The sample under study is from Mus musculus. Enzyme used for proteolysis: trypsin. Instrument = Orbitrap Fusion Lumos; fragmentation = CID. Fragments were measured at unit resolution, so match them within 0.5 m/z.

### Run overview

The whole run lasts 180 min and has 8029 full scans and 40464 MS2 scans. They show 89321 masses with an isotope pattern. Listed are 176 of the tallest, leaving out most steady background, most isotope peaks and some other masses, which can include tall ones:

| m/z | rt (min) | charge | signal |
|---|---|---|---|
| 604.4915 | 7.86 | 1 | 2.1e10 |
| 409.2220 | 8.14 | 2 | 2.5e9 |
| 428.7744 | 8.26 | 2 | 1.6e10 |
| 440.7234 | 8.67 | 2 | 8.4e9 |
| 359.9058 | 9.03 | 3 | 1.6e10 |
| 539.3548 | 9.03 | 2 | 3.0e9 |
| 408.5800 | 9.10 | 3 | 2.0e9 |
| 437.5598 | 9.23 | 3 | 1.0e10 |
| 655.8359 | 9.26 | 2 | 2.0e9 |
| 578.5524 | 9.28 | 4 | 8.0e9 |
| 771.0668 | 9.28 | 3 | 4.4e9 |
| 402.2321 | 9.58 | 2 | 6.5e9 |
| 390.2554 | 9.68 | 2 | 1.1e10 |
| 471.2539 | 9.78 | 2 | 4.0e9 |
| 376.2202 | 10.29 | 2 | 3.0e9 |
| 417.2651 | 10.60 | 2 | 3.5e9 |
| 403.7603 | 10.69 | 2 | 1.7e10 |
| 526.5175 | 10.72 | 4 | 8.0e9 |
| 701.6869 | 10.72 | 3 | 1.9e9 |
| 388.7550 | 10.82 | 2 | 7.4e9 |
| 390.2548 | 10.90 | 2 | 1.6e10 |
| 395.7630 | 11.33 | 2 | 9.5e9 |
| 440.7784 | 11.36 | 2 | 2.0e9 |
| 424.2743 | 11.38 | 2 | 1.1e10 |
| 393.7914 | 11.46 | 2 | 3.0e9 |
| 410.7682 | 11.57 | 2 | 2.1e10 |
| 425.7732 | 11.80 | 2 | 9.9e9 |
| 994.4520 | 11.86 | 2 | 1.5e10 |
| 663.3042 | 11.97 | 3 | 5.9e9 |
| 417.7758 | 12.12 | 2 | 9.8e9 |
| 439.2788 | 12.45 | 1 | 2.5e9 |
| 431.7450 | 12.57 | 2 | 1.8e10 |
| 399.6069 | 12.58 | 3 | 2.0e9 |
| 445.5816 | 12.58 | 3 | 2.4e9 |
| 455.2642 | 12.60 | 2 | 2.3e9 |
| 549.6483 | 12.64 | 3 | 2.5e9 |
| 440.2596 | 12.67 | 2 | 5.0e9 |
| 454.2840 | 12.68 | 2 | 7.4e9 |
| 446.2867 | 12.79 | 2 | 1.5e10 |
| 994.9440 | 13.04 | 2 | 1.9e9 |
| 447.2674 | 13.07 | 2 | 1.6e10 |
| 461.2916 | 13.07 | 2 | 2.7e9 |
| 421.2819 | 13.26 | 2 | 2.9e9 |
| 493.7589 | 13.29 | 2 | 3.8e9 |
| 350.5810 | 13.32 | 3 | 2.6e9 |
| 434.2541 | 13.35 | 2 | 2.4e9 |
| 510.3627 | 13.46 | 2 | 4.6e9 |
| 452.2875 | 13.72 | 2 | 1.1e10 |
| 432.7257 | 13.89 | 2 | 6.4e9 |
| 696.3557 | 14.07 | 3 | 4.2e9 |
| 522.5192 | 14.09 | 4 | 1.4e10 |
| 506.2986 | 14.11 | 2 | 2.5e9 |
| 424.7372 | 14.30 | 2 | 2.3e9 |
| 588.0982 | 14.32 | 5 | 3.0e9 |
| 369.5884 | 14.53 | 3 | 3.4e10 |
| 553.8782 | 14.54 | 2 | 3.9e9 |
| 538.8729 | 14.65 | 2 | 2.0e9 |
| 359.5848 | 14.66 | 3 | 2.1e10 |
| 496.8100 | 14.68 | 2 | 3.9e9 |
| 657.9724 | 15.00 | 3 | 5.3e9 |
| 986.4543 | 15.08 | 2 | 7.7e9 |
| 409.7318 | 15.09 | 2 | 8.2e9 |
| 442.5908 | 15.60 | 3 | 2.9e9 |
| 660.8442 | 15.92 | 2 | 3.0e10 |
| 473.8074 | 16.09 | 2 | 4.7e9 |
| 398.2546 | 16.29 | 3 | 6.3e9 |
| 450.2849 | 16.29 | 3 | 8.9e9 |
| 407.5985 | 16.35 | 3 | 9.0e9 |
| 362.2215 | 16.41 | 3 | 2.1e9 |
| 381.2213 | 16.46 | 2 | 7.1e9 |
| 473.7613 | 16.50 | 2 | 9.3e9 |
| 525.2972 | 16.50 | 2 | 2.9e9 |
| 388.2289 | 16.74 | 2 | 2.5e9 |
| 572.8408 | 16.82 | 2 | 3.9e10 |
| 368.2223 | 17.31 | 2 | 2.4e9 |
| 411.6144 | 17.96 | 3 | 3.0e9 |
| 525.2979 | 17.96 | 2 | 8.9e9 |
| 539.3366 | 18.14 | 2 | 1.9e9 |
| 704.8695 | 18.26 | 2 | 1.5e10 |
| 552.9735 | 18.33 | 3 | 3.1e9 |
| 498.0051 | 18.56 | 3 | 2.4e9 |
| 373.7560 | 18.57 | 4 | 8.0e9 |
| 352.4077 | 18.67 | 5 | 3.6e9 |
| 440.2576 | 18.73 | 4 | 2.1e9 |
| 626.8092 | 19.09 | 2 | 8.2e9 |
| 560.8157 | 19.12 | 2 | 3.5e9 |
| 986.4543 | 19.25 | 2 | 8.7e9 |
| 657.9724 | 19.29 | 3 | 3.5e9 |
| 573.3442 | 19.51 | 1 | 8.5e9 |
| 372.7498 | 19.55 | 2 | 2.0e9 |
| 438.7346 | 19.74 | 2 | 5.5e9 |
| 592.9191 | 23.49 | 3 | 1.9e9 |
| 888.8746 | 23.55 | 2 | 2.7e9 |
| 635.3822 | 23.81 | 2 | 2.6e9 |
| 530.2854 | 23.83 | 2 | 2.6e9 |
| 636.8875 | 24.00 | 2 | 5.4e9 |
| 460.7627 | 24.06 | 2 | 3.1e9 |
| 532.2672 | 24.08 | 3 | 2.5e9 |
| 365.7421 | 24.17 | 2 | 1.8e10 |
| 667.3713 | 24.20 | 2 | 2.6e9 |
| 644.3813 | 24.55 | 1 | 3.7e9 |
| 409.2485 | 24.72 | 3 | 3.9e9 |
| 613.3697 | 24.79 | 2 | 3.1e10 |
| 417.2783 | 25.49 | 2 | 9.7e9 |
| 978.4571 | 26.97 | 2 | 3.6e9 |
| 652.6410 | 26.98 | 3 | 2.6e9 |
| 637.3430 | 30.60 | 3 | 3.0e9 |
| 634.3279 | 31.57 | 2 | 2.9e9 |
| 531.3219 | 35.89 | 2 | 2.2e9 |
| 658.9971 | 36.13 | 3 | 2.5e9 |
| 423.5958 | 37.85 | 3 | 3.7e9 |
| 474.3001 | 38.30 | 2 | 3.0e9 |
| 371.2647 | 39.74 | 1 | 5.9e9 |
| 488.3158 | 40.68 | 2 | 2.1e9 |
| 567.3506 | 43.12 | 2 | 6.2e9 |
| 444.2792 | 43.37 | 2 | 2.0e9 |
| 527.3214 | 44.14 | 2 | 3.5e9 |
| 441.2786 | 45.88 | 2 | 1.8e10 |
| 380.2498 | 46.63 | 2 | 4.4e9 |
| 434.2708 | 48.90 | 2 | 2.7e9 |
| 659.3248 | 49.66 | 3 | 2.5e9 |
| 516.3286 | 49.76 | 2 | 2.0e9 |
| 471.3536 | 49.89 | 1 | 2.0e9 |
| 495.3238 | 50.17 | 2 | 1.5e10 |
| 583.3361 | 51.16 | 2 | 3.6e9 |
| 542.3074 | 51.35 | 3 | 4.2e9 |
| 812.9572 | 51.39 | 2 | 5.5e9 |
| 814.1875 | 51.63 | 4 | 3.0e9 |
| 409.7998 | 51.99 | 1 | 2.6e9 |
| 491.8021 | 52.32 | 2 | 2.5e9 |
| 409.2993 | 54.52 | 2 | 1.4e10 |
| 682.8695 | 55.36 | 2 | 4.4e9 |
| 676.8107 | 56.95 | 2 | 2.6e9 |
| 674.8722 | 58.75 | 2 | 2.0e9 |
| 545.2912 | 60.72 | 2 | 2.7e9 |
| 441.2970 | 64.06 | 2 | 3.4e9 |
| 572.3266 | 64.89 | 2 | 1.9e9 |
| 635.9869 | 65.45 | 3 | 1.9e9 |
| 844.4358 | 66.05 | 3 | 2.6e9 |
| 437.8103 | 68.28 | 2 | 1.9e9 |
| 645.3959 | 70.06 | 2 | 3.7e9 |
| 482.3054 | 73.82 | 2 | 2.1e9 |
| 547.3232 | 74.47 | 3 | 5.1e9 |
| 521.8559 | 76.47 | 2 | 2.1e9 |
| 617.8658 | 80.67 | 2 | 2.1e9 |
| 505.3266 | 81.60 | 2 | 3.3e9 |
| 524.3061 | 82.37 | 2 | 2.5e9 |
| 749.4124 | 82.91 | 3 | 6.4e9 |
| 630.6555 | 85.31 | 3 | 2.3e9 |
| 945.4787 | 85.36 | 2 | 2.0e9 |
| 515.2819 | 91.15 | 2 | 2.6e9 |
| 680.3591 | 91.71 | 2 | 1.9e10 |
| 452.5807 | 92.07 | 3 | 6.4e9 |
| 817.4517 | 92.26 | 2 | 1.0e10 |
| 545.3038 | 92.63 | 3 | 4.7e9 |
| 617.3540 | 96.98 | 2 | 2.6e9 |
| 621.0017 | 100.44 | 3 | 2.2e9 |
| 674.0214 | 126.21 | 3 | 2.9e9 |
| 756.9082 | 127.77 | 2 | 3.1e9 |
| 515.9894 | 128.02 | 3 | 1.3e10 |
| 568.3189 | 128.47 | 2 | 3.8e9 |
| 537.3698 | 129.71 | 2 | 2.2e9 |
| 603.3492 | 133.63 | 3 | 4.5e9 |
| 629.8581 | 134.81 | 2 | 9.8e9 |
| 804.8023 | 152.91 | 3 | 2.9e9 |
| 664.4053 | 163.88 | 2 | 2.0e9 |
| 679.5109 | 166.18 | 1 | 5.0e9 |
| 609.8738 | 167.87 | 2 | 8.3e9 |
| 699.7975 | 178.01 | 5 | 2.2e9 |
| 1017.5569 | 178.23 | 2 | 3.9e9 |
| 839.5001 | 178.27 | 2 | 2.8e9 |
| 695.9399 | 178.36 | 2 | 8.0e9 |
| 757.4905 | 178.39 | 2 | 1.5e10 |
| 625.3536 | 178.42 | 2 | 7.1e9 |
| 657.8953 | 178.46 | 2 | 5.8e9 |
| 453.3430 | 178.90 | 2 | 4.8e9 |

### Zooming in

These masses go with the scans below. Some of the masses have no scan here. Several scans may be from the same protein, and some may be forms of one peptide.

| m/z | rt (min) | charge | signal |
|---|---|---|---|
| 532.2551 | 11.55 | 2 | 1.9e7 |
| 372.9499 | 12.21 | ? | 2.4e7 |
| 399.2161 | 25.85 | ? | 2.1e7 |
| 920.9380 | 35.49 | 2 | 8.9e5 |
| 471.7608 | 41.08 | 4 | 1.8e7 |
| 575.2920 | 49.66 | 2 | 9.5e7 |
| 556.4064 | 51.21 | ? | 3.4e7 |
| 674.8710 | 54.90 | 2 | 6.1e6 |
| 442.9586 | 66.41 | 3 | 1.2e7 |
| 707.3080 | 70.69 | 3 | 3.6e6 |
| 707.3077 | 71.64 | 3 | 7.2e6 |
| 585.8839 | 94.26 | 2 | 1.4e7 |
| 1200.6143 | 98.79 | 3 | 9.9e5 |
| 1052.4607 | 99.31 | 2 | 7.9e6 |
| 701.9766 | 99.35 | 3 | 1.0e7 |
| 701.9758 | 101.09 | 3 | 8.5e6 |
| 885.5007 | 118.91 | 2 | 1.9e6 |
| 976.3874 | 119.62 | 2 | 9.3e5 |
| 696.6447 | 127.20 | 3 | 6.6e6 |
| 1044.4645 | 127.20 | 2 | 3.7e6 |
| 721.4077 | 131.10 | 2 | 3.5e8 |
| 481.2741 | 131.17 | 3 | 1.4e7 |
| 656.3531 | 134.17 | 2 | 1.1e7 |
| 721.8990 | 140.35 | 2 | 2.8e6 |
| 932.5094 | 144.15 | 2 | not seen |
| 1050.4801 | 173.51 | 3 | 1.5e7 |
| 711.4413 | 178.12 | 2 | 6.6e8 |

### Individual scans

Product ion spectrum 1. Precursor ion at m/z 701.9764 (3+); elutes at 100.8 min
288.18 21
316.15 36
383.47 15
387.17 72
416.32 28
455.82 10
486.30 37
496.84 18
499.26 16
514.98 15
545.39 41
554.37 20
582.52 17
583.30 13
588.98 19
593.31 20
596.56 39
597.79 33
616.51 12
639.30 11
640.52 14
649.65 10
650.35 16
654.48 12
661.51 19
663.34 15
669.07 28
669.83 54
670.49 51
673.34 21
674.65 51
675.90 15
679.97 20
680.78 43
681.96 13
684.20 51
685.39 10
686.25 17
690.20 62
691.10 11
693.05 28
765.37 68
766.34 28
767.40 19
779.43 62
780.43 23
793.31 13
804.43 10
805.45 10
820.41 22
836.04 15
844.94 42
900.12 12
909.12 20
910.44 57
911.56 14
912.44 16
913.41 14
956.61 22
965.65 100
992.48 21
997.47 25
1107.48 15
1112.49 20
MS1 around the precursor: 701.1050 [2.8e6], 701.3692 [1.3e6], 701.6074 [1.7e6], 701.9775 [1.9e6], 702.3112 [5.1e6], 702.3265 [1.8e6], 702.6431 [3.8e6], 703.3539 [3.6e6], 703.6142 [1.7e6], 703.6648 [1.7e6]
Top candidate: (tmt)-DTFGEMSDGDM(ox)QEQLR
Confidence: confident, 99%
Source protein: Matrix-remodeling-associated protein 7 (Mxra7, Q9CZH7)
Annotated peaks: 965.65: b15(2+); 779.43: b5; 910.44: b6; 844.94: b13(2+); 545.39: y4; 416.32: y3; 997.47: b7; 956.61: b15-H2O(2+); 820.41: y6; 288.18: y2; 673.34: y5; 992.48: y8; 909.12: b14(2+); 554.37: y9(2+); 1112.49: b8; 593.31: b3; 496.84: y8(2+); 650.35: b4; 663.34: y11(2+); 1107.48: y9; 836.04: b13-H2O(2+); 911.56: b6 M+1; 900.12: b14-H2O(2+)

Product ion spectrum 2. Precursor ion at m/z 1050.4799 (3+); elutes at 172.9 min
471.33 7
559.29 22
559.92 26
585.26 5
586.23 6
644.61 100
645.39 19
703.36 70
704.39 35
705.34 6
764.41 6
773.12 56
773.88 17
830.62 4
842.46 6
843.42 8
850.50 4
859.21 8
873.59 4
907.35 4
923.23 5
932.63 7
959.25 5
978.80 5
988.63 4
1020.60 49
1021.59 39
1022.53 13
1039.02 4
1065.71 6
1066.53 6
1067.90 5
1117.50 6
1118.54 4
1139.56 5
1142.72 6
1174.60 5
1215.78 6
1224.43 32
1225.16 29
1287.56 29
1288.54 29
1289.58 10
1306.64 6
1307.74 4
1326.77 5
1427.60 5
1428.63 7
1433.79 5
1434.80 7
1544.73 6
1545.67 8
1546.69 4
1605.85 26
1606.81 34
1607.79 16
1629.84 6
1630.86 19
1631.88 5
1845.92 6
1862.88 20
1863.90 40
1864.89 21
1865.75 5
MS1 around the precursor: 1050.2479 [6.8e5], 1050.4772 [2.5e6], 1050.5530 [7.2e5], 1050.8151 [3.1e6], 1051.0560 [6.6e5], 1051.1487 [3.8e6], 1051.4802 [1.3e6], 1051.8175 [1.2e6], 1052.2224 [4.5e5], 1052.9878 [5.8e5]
Top candidate: unassigned

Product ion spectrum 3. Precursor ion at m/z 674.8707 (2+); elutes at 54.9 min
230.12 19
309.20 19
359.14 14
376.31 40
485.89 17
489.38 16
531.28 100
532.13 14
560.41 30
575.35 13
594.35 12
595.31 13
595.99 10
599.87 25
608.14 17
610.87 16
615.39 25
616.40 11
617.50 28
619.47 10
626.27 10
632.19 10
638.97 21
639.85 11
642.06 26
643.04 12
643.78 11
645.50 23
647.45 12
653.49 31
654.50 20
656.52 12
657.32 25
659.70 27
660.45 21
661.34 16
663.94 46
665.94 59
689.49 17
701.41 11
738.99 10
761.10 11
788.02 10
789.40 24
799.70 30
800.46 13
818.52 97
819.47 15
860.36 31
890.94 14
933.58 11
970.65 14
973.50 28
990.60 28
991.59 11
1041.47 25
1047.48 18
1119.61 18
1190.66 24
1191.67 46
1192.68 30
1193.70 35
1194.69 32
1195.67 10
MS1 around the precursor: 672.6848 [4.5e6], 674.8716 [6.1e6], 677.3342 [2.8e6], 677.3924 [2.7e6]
Top candidate: (tmt)-EGDEEALK(tmt)
Confidence: confident, 99%
Source protein: Ankyrin repeat and SOCS box protein 2 (Asb2, Q8K0L0)
Annotated peaks: 531.28: b3; 818.52: y5; 665.94: p-H2O(2+); 376.31: y1; 860.36: b6; 560.41: y3; 990.60: y7; 973.50: b7; 789.40: b5; 660.45: b4; 689.49: y4; 489.38: y2; 819.47: y5 M+1; 532.13: b3 M+1; 991.59: y7 M+1; 933.58: y6

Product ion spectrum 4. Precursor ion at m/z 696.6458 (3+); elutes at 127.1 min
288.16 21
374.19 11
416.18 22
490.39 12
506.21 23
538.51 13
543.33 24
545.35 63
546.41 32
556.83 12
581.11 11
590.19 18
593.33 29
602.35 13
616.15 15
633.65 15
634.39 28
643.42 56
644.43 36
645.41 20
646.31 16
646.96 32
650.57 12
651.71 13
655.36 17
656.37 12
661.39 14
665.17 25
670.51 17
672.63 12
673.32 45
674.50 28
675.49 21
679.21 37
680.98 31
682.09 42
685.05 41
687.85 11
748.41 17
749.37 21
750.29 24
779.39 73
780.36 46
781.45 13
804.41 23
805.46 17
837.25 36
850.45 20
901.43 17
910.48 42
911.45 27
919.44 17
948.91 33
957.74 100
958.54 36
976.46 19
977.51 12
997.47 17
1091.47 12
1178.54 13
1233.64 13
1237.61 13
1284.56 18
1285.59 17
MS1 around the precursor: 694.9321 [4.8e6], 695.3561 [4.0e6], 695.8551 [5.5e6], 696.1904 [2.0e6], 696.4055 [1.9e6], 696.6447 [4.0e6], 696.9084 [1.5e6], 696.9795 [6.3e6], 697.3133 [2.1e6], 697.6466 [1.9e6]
Compared with scan 1, the neutral mass is about 15.99 Da lighter. Recurring here: scan 1's b3, b5, b6, b7, y2, y3, y4 and y5. Moved by the same mass, divided by the ion's charge: that scan's b13(2+) to 837.25, b15(2+) to 957.74, y6 to 804.41, y8 to 976.46, y9 to 1091.47.
Top candidate: (tmt)-DTFGEMSDGDMQEQLR
Confidence: confident, 99%
Source protein: Matrix-remodeling-associated protein 7 (Mxra7, Q9CZH7)
Annotated peaks: 957.74: b15(2+); 779.39: b5; 545.35: y4; 780.36: b5 M+1; 673.32: y5; 910.48: b6; 837.25: b13(2+); 593.33: b3; 911.45: b6 M+1; 804.41: y6; 416.18: y3; 288.16: y2; 976.46: y8; 1284.56: b10; 748.41: y13(2+); 919.44: y7; 1285.59: b10 M+1; 655.36: y11(2+) or y5-H2O; 997.47: b7; 1178.54: y10; 556.83: b8(2+); 977.51: y8 M+1; 1091.47: y9

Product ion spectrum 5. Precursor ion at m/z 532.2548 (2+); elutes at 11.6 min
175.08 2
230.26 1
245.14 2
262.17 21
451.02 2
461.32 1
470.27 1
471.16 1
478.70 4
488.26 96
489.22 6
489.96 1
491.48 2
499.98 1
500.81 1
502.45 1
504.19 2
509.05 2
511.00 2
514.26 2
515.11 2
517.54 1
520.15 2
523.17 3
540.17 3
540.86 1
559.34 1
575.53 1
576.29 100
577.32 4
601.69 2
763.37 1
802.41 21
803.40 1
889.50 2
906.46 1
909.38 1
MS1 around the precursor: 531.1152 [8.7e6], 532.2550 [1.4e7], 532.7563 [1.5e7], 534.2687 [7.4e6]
Top candidate: (tmt)-AC(cam)DPESR
Confidence: confident, 99%
Source protein: DNA (cytosine-5)-methyltransferase 1 (Dnmt1, P13864)
Annotated peaks: 576.29: b3; 488.26: y4; 802.41: b5; 262.17: y2; 489.22: y4 M+1; 577.32: b3 M+1; 523.17: p-H2O(2+); 803.40: b5 M+1

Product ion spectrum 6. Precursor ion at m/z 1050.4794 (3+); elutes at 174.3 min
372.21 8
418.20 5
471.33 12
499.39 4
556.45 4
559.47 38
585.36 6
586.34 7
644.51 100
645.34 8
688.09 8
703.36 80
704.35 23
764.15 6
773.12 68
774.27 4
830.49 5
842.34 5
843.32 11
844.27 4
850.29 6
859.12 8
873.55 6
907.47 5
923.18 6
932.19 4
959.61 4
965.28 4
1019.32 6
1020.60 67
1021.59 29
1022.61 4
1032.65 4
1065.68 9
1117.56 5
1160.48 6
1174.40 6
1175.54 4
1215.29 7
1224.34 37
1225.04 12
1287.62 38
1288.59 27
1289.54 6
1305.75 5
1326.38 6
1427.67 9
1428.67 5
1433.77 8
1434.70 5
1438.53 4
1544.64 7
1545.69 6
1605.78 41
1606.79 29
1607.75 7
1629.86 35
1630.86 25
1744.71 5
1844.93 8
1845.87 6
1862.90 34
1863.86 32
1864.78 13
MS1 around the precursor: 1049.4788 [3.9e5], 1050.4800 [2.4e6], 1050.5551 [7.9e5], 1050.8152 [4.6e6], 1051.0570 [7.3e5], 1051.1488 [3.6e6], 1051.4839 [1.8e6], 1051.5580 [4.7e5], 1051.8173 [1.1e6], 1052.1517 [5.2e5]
Top candidate: (tmt)-GVIGFP(ox)GFP(ox)GDQGDP(ox)GSP(ox)GPP(ox)GFP(ox)GDDGAR
Confidence: tentative, 55%
Alternatives: (tmt)-GVIGFP(ox)GFP(ox)GDQGDP(ox)GSP(ox)GP(ox)PGFP(ox)GDDGAR (doubtful, 5%)
Source protein: Collagen alpha-4(IV) chain (Col4a4, Q9QZR9), if the peptide is right
Annotated peaks (first sequence): 644.51: y13(2+); 703.36: y7; 773.12: y16(2+); 1020.60: b8 or y10; 1605.78: b14; 559.47: y11(2+); 1287.62: y13; 1224.34: b23(2+) or y25(2+); 1862.90: b17; 1863.86: b17 M+1; 1606.79: b14 M+1; 1288.59: y13 M+1; 704.35: y7 M+1; 471.33: a3; 1065.68: b20(2+) or y22(2+); 1433.77: b12; 859.12: y18(2+); 1544.64: y16; 873.55: b7; 1326.38: y27(2+); 1174.40: y12; 1545.69: y16 M+1; 1305.75: b11; 418.20: y4; 830.49: y17(2+); 1117.56: y11; 1434.70: b12 M+1; 907.47: y9; 932.19: b17(2+); 499.39: b3; 556.45: b4; 1175.54: y12 M+1

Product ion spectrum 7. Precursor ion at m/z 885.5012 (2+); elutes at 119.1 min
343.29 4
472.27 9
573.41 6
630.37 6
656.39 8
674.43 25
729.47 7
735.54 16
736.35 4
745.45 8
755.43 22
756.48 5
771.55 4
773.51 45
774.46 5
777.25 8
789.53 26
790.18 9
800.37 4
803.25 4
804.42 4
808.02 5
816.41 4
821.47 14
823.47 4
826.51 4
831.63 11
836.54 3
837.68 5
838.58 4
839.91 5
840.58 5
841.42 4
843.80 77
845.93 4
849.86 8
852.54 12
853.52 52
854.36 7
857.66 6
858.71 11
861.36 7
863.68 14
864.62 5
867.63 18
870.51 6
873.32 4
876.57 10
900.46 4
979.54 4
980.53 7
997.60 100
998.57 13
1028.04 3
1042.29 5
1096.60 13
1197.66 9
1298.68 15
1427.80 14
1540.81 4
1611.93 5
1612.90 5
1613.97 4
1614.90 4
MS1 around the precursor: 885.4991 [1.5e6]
Top candidate: (tmt)-IETTVPPSTINVNR
Confidence: confident, 99%
Source protein: DNA (cytosine-5)-methyltransferase 1 (Dnmt1, P13864)
Annotated peaks: 997.60: y9; 853.52: b6-NH3; 773.51: b5; 674.43: b4; 755.43: b5-H2O; 1298.68: y12; 1427.80: y13; 998.57: y9 M+1; 1096.60: y10; 852.54: b6-H2O; 876.57: p-H2O(2+); 1197.66: y11; 472.27: b2; 656.39: b4-H2O; 745.45: a5; 980.53: y9-NH3; 854.36: b6-NH3 M+1; 870.51: b6; 573.41: b3; 774.46: b5 M+1; 343.29: b1; 900.46: y8; 979.54: y9-H2O

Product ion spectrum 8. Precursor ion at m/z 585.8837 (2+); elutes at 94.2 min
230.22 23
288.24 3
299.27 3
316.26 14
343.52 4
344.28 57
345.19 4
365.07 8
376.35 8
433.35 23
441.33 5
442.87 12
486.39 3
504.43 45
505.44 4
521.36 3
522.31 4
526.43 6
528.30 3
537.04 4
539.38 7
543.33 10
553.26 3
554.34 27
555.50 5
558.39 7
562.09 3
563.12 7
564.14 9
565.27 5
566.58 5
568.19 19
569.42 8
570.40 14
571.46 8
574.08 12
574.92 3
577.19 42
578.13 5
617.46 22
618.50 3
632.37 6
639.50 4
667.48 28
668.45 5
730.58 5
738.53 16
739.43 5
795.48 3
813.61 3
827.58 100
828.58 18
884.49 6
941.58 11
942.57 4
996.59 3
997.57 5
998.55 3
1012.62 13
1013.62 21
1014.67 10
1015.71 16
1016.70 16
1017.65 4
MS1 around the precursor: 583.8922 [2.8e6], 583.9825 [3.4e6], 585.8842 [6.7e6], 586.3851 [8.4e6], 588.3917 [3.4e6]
Top candidate: (tmt)-NPLIAGK(tmt)
Confidence: confident, 99%
Source protein: Small nuclear ribonucleoprotein Sm D2 (Snrpd2, P62317)
Annotated peaks: 827.58: y6; 344.28: b1; 504.43: y3; 577.19: p-H2O(2+); 667.48: b4; 554.34: b3; 433.35: y2; 617.46: y4; 828.58: y6 M+1; 738.53: b5; 316.26: a1; 376.35: y1; 526.43: a3; 441.33: b2; 668.45: b4 M+1; 739.43: b5 M+1; 730.58: y5; 555.50: b3 M+1; 639.50: a4; 505.44: y3 M+1; 486.39: y3-H2O; 795.48: b6; 618.50: y4 M+1

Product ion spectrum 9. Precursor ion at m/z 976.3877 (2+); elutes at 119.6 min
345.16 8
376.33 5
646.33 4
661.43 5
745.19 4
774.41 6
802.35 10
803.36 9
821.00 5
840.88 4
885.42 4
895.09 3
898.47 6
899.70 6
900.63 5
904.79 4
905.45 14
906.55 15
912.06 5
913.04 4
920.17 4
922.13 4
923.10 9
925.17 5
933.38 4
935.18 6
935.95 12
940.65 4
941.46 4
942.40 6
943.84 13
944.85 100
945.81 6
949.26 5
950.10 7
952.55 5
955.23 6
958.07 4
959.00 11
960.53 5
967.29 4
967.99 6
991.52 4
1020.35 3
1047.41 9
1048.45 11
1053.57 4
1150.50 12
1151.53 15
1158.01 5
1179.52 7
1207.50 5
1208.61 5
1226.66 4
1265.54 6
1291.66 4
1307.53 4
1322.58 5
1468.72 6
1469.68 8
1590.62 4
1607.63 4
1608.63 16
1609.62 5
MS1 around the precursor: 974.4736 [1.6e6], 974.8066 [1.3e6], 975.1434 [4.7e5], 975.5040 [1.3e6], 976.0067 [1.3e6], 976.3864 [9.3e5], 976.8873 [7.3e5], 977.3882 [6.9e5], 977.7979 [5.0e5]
Top candidate: (tmt)-DP(ox)GMGAMGGMGGGMGGGM(diox)F
Confidence: doubtful, 30%
Alternatives: (tmt)-DPGM(ox)GAMGGMGGGM(diox)GGGMF (doubtful, 5%)
Source protein: 60 kDa heat shock protein, mitochondrial (Hspd1, P63038), if the peptide is right
Annotated peaks (first sequence): 905.45: b7; 1150.50: b10; 802.35: y9; 1047.41: y12; 345.16: b1; 1179.52: a11; 774.41: b6; 1207.50: b11; 1607.63: y18; 745.19: y8; 991.52: a9; 933.38: y10; 646.33: b4

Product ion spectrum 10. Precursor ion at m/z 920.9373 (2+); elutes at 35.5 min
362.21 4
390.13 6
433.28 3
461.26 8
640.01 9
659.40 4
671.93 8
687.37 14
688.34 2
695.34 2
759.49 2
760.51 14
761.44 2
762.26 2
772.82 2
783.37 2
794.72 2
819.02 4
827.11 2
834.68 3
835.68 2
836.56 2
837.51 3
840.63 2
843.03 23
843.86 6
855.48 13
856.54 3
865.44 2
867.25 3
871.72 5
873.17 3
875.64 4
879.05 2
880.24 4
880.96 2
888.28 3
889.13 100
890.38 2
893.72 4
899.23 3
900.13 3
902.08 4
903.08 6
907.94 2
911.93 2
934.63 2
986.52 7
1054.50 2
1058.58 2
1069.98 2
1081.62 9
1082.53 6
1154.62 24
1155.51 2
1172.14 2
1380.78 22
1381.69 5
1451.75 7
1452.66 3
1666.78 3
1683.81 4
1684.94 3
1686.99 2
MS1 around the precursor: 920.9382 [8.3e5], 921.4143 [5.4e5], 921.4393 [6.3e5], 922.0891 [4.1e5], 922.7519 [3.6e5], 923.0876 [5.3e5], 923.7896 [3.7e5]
Top candidate: (tmt)-C(cam)APEPAPEGPSQSER
Confidence: confident, 99%
Source protein: Matrix-remodeling-associated protein 7 (Mxra7, Q9CZH7)
Annotated peaks: 1154.62: y11; 1380.78: y13; 687.37: b4; 760.51: y7; 855.48: b6; 1081.62: b8; 461.26: b2; 1451.75: y14; 986.52: y9; 1082.53: b8 M+1; 390.13: b1; 1381.69: y13 M+1; 362.21: a1; 659.40: a4; 856.54: b6 M+1; 1452.66: y14 M+1; 1666.78: b14; 837.51: b6-H2O; 433.28: a2; 761.44: y7 M+1; 688.34: b4 M+1; 1155.51: y11 M+1

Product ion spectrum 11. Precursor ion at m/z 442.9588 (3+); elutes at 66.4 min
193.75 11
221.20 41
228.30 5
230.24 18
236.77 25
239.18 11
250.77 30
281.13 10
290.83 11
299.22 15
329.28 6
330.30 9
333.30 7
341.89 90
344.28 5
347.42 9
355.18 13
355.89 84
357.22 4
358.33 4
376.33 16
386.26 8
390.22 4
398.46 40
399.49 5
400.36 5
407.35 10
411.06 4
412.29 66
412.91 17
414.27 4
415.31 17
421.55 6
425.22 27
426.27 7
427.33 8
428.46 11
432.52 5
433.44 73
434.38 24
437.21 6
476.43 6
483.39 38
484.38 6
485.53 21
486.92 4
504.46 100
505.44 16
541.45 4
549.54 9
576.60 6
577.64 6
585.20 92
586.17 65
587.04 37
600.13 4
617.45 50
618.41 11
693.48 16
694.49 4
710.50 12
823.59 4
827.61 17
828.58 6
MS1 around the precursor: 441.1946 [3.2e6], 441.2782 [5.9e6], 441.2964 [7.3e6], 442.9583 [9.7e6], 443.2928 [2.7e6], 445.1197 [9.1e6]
Against scan 8, the neutral mass is about 156.10 Da heavier. Recurring here: that scan's y1, y2, y3, y4 and y6. Shifted by that mass: scan 8's b3 to 710.50 (b4 here), b4 to 823.59 (b5 here).
Top candidate: (tmt)-RNPLIAGK(tmt)
Confidence: confident, 99%
Source protein: Small nuclear ribonucleoprotein Sm D2 (Snrpd2, P62317)
Annotated peaks: 504.46: y3; 355.89: b4(2+); 433.44: y2; 412.29: b5(2+); 617.45: y4; 250.77: b2(2+); 434.38: y2 M+1; 827.61: y6; 415.31: y2-H2O; 693.48: b4-NH3; 505.44: y3 M+1; 376.33: y1; 299.22: b3(2+); 710.50: b4; 618.41: y4 M+1; 193.75: b1(2+); 386.26: b1; 476.43: b7(2+); 828.58: y6 M+1; 414.27: y6(2+); 823.59: b5; 694.49: b4-NH3 M+1

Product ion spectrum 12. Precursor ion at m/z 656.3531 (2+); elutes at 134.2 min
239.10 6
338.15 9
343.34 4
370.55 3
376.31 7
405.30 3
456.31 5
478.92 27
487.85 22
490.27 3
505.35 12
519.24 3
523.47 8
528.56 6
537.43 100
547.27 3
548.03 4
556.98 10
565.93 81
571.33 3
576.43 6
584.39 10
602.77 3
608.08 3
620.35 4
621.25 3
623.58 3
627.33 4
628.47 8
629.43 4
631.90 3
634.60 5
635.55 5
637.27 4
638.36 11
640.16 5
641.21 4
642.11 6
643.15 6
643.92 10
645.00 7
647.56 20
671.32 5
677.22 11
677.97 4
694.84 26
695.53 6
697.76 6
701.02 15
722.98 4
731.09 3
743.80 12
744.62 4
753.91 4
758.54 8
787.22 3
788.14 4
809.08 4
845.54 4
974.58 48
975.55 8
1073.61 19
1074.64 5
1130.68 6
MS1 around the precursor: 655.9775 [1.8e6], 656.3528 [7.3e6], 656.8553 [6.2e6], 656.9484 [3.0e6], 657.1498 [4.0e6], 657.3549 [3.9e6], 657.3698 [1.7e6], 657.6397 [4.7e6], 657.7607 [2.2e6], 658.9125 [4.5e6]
Top candidate: (tmt)-ILQSSSEVGY
Confidence: confident, 99%
Source protein: 60 kDa heat shock protein, mitochondrial (Hspd1, P63038)
Annotated peaks: 974.58: b7; 647.56: p-H2O(2+); 1073.61: b8; 584.39: b3; 338.15: y3; 975.55: b7 M+1; 758.54: b5; 1130.68: b9; 239.10: y2; 456.31: b2; 1074.64: b8 M+1; 343.34: b1; 845.54: b6

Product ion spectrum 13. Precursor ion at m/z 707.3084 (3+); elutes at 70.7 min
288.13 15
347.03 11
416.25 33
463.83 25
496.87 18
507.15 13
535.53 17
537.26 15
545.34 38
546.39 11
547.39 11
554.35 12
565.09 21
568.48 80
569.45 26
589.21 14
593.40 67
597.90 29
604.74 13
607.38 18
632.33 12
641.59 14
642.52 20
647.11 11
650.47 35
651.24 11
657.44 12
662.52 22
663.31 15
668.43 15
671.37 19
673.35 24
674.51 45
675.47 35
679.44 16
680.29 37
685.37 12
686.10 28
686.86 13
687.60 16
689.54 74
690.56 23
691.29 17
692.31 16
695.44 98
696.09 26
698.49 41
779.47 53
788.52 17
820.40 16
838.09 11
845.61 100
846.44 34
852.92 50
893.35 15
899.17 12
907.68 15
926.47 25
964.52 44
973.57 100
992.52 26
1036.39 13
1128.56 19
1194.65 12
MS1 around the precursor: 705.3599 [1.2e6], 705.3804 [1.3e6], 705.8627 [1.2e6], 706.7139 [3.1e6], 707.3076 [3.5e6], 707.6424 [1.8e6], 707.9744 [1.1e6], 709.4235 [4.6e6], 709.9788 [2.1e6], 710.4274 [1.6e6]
Compared with scan 1, this peptide measures about 16.00 Da heavier. Recurring here: scan 1's y2, y3, y4, y5, y6, y8, y8(2+) and y9(2+). Shifted by that mass, divided by the ion's charge: that scan's b6 to 926.47, b8 to 1128.56, b13(2+) to 852.92, b15(2+) to 973.57, y11(2+) to 671.37.
Top candidate: (tmt)-DTFGEM(ox)SDGDM(ox)QEQLR
Confidence: confident, 99%
Source protein: Matrix-remodeling-associated protein 7 (Mxra7, Q9CZH7)
Annotated peaks: 973.57: b15(2+); 593.40: b3 or b9(2+); 779.47: b5; 852.92: b13(2+); 964.52: b15-H2O(2+); 545.34: y4; 650.47: b4; 416.25: y3; 597.90: y10(2+); 992.52: y8; 926.47: b6; 673.35: y5; 565.09: b8(2+); 1128.56: b8; 671.37: y11(2+); 496.87: y8(2+); 788.52: b12(2+); 820.40: y6; 288.13: y2; 1194.65: y10; 554.35: y9(2+); 632.33: b4-H2O; 546.39: y4 M+1; 838.09: y14(2+)

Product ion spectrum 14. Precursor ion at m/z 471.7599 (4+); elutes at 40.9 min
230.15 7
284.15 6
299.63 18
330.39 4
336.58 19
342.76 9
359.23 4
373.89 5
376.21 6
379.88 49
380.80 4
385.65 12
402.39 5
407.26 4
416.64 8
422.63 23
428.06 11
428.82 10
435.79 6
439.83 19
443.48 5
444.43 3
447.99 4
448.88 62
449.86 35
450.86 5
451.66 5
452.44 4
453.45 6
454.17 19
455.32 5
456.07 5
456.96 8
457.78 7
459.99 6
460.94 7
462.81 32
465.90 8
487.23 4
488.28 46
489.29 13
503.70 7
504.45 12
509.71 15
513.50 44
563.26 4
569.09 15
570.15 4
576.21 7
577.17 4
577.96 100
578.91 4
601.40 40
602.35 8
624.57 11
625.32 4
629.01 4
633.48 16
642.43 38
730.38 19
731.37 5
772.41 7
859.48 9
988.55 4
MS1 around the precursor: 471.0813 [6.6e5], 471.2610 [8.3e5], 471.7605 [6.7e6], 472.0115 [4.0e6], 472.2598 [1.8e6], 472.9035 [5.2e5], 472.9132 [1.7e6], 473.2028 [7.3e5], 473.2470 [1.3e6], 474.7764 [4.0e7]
Top candidate: (tmt)-EELEEEHRVQK(tmt)
Confidence: confident, 99%
Source protein: Matrix-remodeling-associated protein 7 (Mxra7, Q9CZH7)
Annotated peaks: 577.96: y7(2+); 448.88: y5(2+); 488.28: b2; 513.50: y6(2+); 601.40: b3; 642.43: y8(2+); 730.38: b4; 299.63: y5(3+); 509.71: y10(3+); 569.09: y7-H2O(2+); 489.29: b2 M+1; 385.65: y7(3+); 504.45: y2; 428.06: b8(3+); 342.76: y6(3+); 859.48: b5; 602.35: b3 M+1; 376.21: y1; 731.37: b4 M+1; 988.55: b6; 359.23: b1; 563.26: b7(2+)

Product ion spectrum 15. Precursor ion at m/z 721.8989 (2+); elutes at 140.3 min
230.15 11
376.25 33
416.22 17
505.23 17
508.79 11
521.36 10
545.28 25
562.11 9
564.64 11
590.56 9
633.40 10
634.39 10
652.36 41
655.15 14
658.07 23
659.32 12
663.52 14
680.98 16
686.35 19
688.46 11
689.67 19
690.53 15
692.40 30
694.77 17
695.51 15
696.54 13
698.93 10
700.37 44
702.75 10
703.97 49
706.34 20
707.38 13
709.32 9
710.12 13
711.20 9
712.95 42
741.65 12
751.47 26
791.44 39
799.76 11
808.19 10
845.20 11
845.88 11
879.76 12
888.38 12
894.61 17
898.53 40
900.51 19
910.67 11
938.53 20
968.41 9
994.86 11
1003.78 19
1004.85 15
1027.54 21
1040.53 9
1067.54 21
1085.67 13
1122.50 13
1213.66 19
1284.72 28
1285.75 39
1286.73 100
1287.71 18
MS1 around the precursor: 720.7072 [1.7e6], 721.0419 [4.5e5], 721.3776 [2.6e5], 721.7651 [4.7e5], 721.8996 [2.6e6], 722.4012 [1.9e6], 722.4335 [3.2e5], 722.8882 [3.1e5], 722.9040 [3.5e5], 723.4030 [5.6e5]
Top candidate: (tmt)-GEQ(deam)FVFEK(tmt)
Confidence: confident, 99%
Source protein: Beta-crystallin B2 (Crybb2, P62696)
Annotated peaks: 712.95: p-H2O(2+); 652.36: y3; 898.53: y5; 791.44: b5; 376.25: y1; 692.40: b4; 751.47: y4; 545.28: b3; 1067.54: b7; 1027.54: y6; 938.53: b6; 416.22: b2; 505.23: y2

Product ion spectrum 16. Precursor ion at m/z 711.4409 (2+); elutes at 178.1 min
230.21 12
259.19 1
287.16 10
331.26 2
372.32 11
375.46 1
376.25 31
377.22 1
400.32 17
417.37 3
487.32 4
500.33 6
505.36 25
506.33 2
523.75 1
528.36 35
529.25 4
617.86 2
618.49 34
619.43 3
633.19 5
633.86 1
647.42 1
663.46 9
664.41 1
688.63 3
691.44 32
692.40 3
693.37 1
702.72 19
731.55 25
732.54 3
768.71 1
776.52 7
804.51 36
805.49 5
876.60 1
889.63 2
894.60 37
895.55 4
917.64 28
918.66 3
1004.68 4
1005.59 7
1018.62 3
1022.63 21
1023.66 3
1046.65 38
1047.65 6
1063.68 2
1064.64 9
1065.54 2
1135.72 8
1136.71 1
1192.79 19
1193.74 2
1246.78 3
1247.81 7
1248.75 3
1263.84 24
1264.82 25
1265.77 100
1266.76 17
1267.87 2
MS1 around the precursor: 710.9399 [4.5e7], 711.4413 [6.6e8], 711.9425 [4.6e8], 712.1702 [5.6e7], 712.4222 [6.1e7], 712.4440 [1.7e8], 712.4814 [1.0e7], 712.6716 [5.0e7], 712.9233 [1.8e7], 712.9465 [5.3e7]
Top candidate: (tmt)-GLQYLLEK(tmt)
Confidence: confident, 99%
Source protein: Beta-crystallin B2 (Crybb2, P62696)
Annotated peaks: 1046.65: b7; 894.60: y5; 804.51: b5; 528.36: b3; 618.49: y3; 691.44: b4; 376.25: y1; 917.64: b6; 505.36: y2; 731.55: y4; 1022.63: y6; 702.72: p-H2O(2+); 400.32: b2; 372.32: a2; 287.16: b1; 663.46: a4; 1135.72: y7; 776.52: a5; 1005.59: y6-NH3; 500.33: a3; 1047.65: b7 M+1; 805.49: b5 M+1; 895.55: y5 M+1; 1004.68: y6-H2O; 487.32: y2-H2O; 529.25: b3 M+1; 1018.62: a7; 692.40: b4 M+1; 619.43: y3 M+1; 1023.66: y6 M+1; 732.54: y4 M+1; 918.66: b6 M+1; 506.33: y2 M+1; 259.19: a1; 377.22: y1 M+1; 1136.71: y7 M+1; 876.60: y5-H2O

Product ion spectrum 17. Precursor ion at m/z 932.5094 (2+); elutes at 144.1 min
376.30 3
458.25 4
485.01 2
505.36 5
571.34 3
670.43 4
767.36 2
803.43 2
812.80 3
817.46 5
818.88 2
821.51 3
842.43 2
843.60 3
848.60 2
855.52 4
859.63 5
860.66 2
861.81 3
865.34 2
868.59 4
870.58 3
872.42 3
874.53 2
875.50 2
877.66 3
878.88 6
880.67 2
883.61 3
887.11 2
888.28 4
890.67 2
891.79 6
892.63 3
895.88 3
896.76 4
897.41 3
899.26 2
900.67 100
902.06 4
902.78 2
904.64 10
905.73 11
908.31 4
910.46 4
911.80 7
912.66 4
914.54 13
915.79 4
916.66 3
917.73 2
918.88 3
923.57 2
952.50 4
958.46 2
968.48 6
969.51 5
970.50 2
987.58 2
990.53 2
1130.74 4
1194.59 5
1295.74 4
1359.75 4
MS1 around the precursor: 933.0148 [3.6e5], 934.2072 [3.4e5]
Top candidate: (tmt)-VEIVGM(ox)LQEDEK(tmt)
Confidence: fairly confident, 90%
Source protein: Serine/threonine-protein phosphatase 4 regulatory subunit 3A (Ppp4r3a, Q6P2K6)
Annotated peaks: 505.36: y2; 1194.59: y8; 1359.75: b10; 670.43: b4; 458.25: b2; 877.66: y5; 571.34: b3; 376.30: y1; 874.53: b6; 990.53: y6; 987.58: b7

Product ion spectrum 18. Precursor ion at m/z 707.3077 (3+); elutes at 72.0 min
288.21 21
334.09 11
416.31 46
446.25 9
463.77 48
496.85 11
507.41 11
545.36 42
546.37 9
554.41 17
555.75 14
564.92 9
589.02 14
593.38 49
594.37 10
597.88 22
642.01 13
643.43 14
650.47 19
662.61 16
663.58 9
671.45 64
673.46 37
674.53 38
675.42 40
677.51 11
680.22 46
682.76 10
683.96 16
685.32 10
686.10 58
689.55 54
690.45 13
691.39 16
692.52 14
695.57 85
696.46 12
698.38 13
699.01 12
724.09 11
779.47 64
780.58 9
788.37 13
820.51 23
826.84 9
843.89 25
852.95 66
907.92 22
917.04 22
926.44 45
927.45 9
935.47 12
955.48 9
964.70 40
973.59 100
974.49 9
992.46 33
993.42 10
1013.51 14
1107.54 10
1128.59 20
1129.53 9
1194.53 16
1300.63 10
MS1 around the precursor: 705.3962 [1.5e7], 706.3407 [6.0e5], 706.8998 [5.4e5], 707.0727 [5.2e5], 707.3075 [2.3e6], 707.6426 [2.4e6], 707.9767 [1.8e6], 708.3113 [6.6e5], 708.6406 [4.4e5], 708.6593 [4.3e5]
Same precursor as scan 13. Recurring here: that scan's y5, y6, y8, y8(2+), y9(2+), y10, y10(2+) and y11(2+).
Top candidate: (tmt)-DTFGEM(ox)SDGDM(ox)QEQLR
Confidence: confident, 99%
Source protein: Matrix-remodeling-associated protein 7 (Mxra7, Q9CZH7)
Annotated peaks: 973.59: b15(2+); 852.95: b13(2+); 779.47: b5; 671.45: y11(2+); 593.38: b3 or b9(2+); 463.77: b6(2+); 416.31: y3; 926.44: b6; 545.36: y4; 964.70: b15-H2O(2+); 673.46: y5; 992.46: y8; 843.89: b13-H2O(2+); 820.51: y6; 917.04: b14(2+); 907.92: b14-H2O(2+); 597.88: y10(2+); 288.21: y2; 1128.59: b8; 650.47: b4; 554.41: y9(2+); 1194.53: y10; 555.75: b8-H2O(2+); 1013.51: b7; 642.01: b10-H2O(2+); 788.37: b12(2+); 935.47: y7; 496.85: y8(2+); 1107.54: y9; 1300.63: b10; 993.42: y8 M+1; 446.25: b2; 927.45: b6 M+1; 780.58: b5 M+1; 1129.53: b8 M+1; 546.37: y4 M+1; 564.92: b8(2+)

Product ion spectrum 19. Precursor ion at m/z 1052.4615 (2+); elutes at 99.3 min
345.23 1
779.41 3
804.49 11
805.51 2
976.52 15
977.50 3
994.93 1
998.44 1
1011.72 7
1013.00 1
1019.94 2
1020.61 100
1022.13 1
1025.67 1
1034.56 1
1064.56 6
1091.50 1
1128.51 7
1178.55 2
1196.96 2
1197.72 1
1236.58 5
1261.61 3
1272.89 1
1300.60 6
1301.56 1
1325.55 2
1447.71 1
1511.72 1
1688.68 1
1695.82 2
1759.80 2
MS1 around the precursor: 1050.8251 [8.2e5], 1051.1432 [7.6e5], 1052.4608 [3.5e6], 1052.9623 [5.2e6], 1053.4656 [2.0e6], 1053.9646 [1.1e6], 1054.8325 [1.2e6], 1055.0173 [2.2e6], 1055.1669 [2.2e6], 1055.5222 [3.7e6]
Against scan 18, this peptide measures about 15.99 Da lighter. The peaks in common include that scan's b5, b8 and b10. Moved by the same mass: scan 18's y6 to 804.49, y8 to 976.52.
Top candidate: (tmt)-DTFGEM(ox)SDGDMQEQLR
Confidence: confident, 99%
Source protein: Matrix-remodeling-associated protein 7 (Mxra7, Q9CZH7)
Annotated peaks: 976.52: y8; 804.49: y6; 1128.51: b8; 1300.60: b10; 779.41: b5; 977.50: y8 M+1; 805.51: y6 M+1; 345.23: b1; 1688.68: b13; 1301.56: b10 M+1

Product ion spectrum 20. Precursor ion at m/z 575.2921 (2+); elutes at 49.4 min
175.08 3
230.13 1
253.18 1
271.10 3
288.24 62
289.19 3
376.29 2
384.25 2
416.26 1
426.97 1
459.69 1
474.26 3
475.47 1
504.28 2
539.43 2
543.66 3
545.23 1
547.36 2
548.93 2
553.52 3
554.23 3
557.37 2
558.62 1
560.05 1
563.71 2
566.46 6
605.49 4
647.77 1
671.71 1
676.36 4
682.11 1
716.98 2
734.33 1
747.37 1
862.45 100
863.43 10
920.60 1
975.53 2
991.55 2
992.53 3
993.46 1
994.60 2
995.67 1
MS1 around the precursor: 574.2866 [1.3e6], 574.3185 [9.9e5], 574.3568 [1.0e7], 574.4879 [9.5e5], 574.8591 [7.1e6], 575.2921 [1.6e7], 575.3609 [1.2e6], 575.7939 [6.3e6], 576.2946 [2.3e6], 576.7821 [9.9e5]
Top candidate: (tmt)-GEMEADIR
Confidence: confident, 99%
Source protein: MAGUK p55 subfamily member 2 (Mpp2, Q9WV34)
Annotated peaks: 862.45: b6; 288.24: y2; 863.43: y7; 566.46: p-H2O(2+); 676.36: b4; 175.08: y1; 474.26: y4; 975.53: b7

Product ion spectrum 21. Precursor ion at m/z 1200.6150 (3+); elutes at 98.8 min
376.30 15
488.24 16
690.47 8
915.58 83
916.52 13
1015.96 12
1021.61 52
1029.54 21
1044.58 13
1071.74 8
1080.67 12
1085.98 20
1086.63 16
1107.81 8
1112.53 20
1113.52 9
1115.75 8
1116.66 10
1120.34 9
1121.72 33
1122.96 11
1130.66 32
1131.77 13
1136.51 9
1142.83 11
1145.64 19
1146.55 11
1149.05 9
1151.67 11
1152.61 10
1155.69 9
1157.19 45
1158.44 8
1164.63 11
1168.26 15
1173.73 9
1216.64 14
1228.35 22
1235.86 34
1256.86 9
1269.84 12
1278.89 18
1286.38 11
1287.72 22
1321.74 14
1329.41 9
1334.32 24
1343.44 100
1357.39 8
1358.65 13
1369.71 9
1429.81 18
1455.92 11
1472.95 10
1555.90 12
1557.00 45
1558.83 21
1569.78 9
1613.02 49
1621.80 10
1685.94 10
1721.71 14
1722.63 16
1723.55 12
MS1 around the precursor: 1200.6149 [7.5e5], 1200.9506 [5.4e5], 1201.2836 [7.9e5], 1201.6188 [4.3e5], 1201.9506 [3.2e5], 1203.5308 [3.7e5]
Top candidate: (tmt)-EEPASGSAATPAAAEK(tmt)DEAAAATEPGAGAADK(tmt)
Confidence: confident, 99%
Source protein: Myristoylated alanine-rich C-kinase substrate (Marcks, P26645)
Annotated peaks: 1343.44: b24(2+); 915.58: y8; 1021.61: b17(2+); 1613.02: b31(2+); 1157.19: b20(2+); 1557.00: y30(2+); 1235.86: y22(2+); 1121.72: b19(2+); 1130.66: b10; 1334.32: b24-H2O(2+); 1228.35: b22(2+); 1287.72: y12; 1029.54: b9; 1558.83: y15; 1085.98: b18(2+); 1112.53: b10-H2O or b19-H2O(2+); 1145.64: y10; 1278.89: b23(2+); 1429.81: y14; 488.24: b2; 376.30: y1; 1321.74: y24(2+); 1216.64: y11; 1131.77: b10 M+1; 916.52: y8 M+1; 1044.58: y9; 1358.65: y13; 1080.67: y18(2+); 1015.96: y17(2+); 1286.38: y23(2+); 1151.67: y20(2+); 1455.92: b27(2+); 1142.83: y20-H2O(2+); 1146.55: y10 M+1; 1472.95: y28(2+); 1621.80: y31(2+); 1569.78: b15; 1369.71: b13; 1071.74: y18-H2O(2+); 1357.39: y25(2+); 690.47: y5

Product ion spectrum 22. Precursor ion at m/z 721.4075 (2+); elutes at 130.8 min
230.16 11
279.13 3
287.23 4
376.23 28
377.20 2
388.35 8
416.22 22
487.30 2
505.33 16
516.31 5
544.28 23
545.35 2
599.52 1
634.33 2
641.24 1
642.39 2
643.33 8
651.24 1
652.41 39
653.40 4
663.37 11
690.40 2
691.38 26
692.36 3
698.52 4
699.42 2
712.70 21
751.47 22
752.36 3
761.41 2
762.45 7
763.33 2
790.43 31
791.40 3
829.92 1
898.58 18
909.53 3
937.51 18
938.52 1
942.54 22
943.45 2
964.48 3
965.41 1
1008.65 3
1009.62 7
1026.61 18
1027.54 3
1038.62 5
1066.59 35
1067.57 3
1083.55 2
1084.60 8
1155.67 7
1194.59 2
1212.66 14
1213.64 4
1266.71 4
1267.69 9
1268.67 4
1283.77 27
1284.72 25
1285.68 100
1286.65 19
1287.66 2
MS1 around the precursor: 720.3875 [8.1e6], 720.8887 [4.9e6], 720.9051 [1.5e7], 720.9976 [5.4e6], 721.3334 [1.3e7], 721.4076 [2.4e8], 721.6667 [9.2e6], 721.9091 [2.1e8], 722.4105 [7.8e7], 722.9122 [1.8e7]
Against scan 15, the neutral mass is about 0.98 Da lighter. Recurring here: scan 15's b2, y2, y3, y4 and y5.
Top candidate: (tmt)-GEQFVFEK(tmt)
Confidence: confident, 99%
Source protein: Beta-crystallin B2 (Crybb2, P62696)
Annotated peaks: 652.41: y3; 1066.59: b7; 790.43: b5; 376.23: y1 or y4(2+); 691.38: b4; 544.28: b3; 751.47: y4; 416.22: b2; 712.70: p-H2O(2+); 1026.61: y6; 898.58: y5; 937.51: b6; 505.33: y2; 663.37: a4; 388.35: a2; 762.45: a5; 1009.62: y6-NH3; 1155.67: y7; 1038.62: a7; 516.31: a3; 287.23: b1; 653.40: y3 M+1; 791.40: b5 M+1; 1067.57: b7 M+1; 1027.54: y6 M+1; 692.36: b4 M+1; 1008.65: y6-H2O; 909.53: a6; 752.36: y4 M+1; 634.33: y3-H2O; 545.35: b3 M+1; 938.52: b6 M+1

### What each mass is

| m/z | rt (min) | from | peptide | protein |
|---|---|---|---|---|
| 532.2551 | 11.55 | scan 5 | (tmt)-AC(cam)DPESR | Dnmt1 |
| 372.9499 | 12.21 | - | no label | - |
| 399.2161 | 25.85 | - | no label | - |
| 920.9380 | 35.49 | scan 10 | (tmt)-C(cam)APEPAPEGPSQSER | Mxra7 |
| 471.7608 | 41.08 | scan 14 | (tmt)-EELEEEHRVQK(tmt) | Mxra7 |
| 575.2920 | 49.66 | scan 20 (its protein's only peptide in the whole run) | (tmt)-GEMEADIR | Mpp2 (rests on one peptide) |
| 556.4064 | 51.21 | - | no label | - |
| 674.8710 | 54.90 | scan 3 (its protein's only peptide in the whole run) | (tmt)-EGDEEALK(tmt) | Asb2 (rests on one peptide) |
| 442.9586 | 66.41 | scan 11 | (tmt)-RNPLIAGK(tmt) | Snrpd2 |
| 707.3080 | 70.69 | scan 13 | (tmt)-DTFGEM(ox)SDGDM(ox)QEQLR | Mxra7 |
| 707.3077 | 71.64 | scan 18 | (tmt)-DTFGEM(ox)SDGDM(ox)QEQLR | Mxra7 |
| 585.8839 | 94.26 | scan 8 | (tmt)-NPLIAGK(tmt) | Snrpd2 |
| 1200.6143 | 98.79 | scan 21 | (tmt)-EEPASGSAATPAAAEK(tmt)DEAAAATEPGAGAADK(tmt) | Marcks |
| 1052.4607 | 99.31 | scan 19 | (tmt)-DTFGEM(ox)SDGDMQEQLR | Mxra7 |
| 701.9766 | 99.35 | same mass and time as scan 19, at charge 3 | (tmt)-DTFGEM(ox)SDGDMQEQLR | Mxra7 |
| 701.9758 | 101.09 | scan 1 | (tmt)-DTFGEMSDGDM(ox)QEQLR | Mxra7 |
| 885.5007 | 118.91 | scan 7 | (tmt)-IETTVPPSTINVNR | Dnmt1 |
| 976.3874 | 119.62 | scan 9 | (tmt)-DP(ox)GMGAMGGMGGGMGGGM(diox)F (only a guess) | Hspd1, if the peptide is right |
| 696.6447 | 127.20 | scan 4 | (tmt)-DTFGEMSDGDMQEQLR | Mxra7 |
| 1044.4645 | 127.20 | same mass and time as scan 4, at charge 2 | (tmt)-DTFGEMSDGDMQEQLR | Mxra7 |
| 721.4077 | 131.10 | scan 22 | (tmt)-GEQFVFEK(tmt) | Crybb2 |
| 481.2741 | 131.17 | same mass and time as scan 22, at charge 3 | (tmt)-GEQFVFEK(tmt) | Crybb2 |
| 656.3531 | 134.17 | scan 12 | (tmt)-ILQSSSEVGY | Hspd1 |
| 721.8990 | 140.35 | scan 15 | (tmt)-GEQ(deam)FVFEK(tmt) | Crybb2 |
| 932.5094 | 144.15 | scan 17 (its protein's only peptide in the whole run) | (tmt)-VEIVGM(ox)LQEDEK(tmt) | Ppp4r3a (rests on one peptide) |
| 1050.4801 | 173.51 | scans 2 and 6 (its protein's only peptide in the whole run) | (tmt)-GVIGFP(ox)GFP(ox)GDQGDP(ox)GSP(ox)GPP(ox)GFP(ox)GDDGAR (uncertain) | Col4a4, if the peptide is right (rests on one peptide) |
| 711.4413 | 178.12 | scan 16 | (tmt)-GLQYLLEK(tmt) | Crybb2 |

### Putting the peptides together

- Scans 1, 4, 10, 13, 14, 18 and 19: 3 peptides of Matrix-remodeling-associated protein 7 (Mxra7, Q9CZH7). These scans cover residues 58-72, 134-144 and 159-174 of its 178 residues.
- Scans 5 and 7: 2 peptides of DNA (cytosine-5)-methyltransferase 1 (Dnmt1, P13864). These scans cover residues 537-550 and 1486-1492 of its 1620 residues.
- Scans 8 and 11: 2 peptides of Small nuclear ribonucleoprotein Sm D2 (Snrpd2, P62317). These scans cover residues 111-118 of its 118 residues.
- Scans 15, 16 and 22: 2 peptides of Beta-crystallin B2 (Crybb2, P62696). These scans cover residues 69-76 and 161-168 of its 205 residues.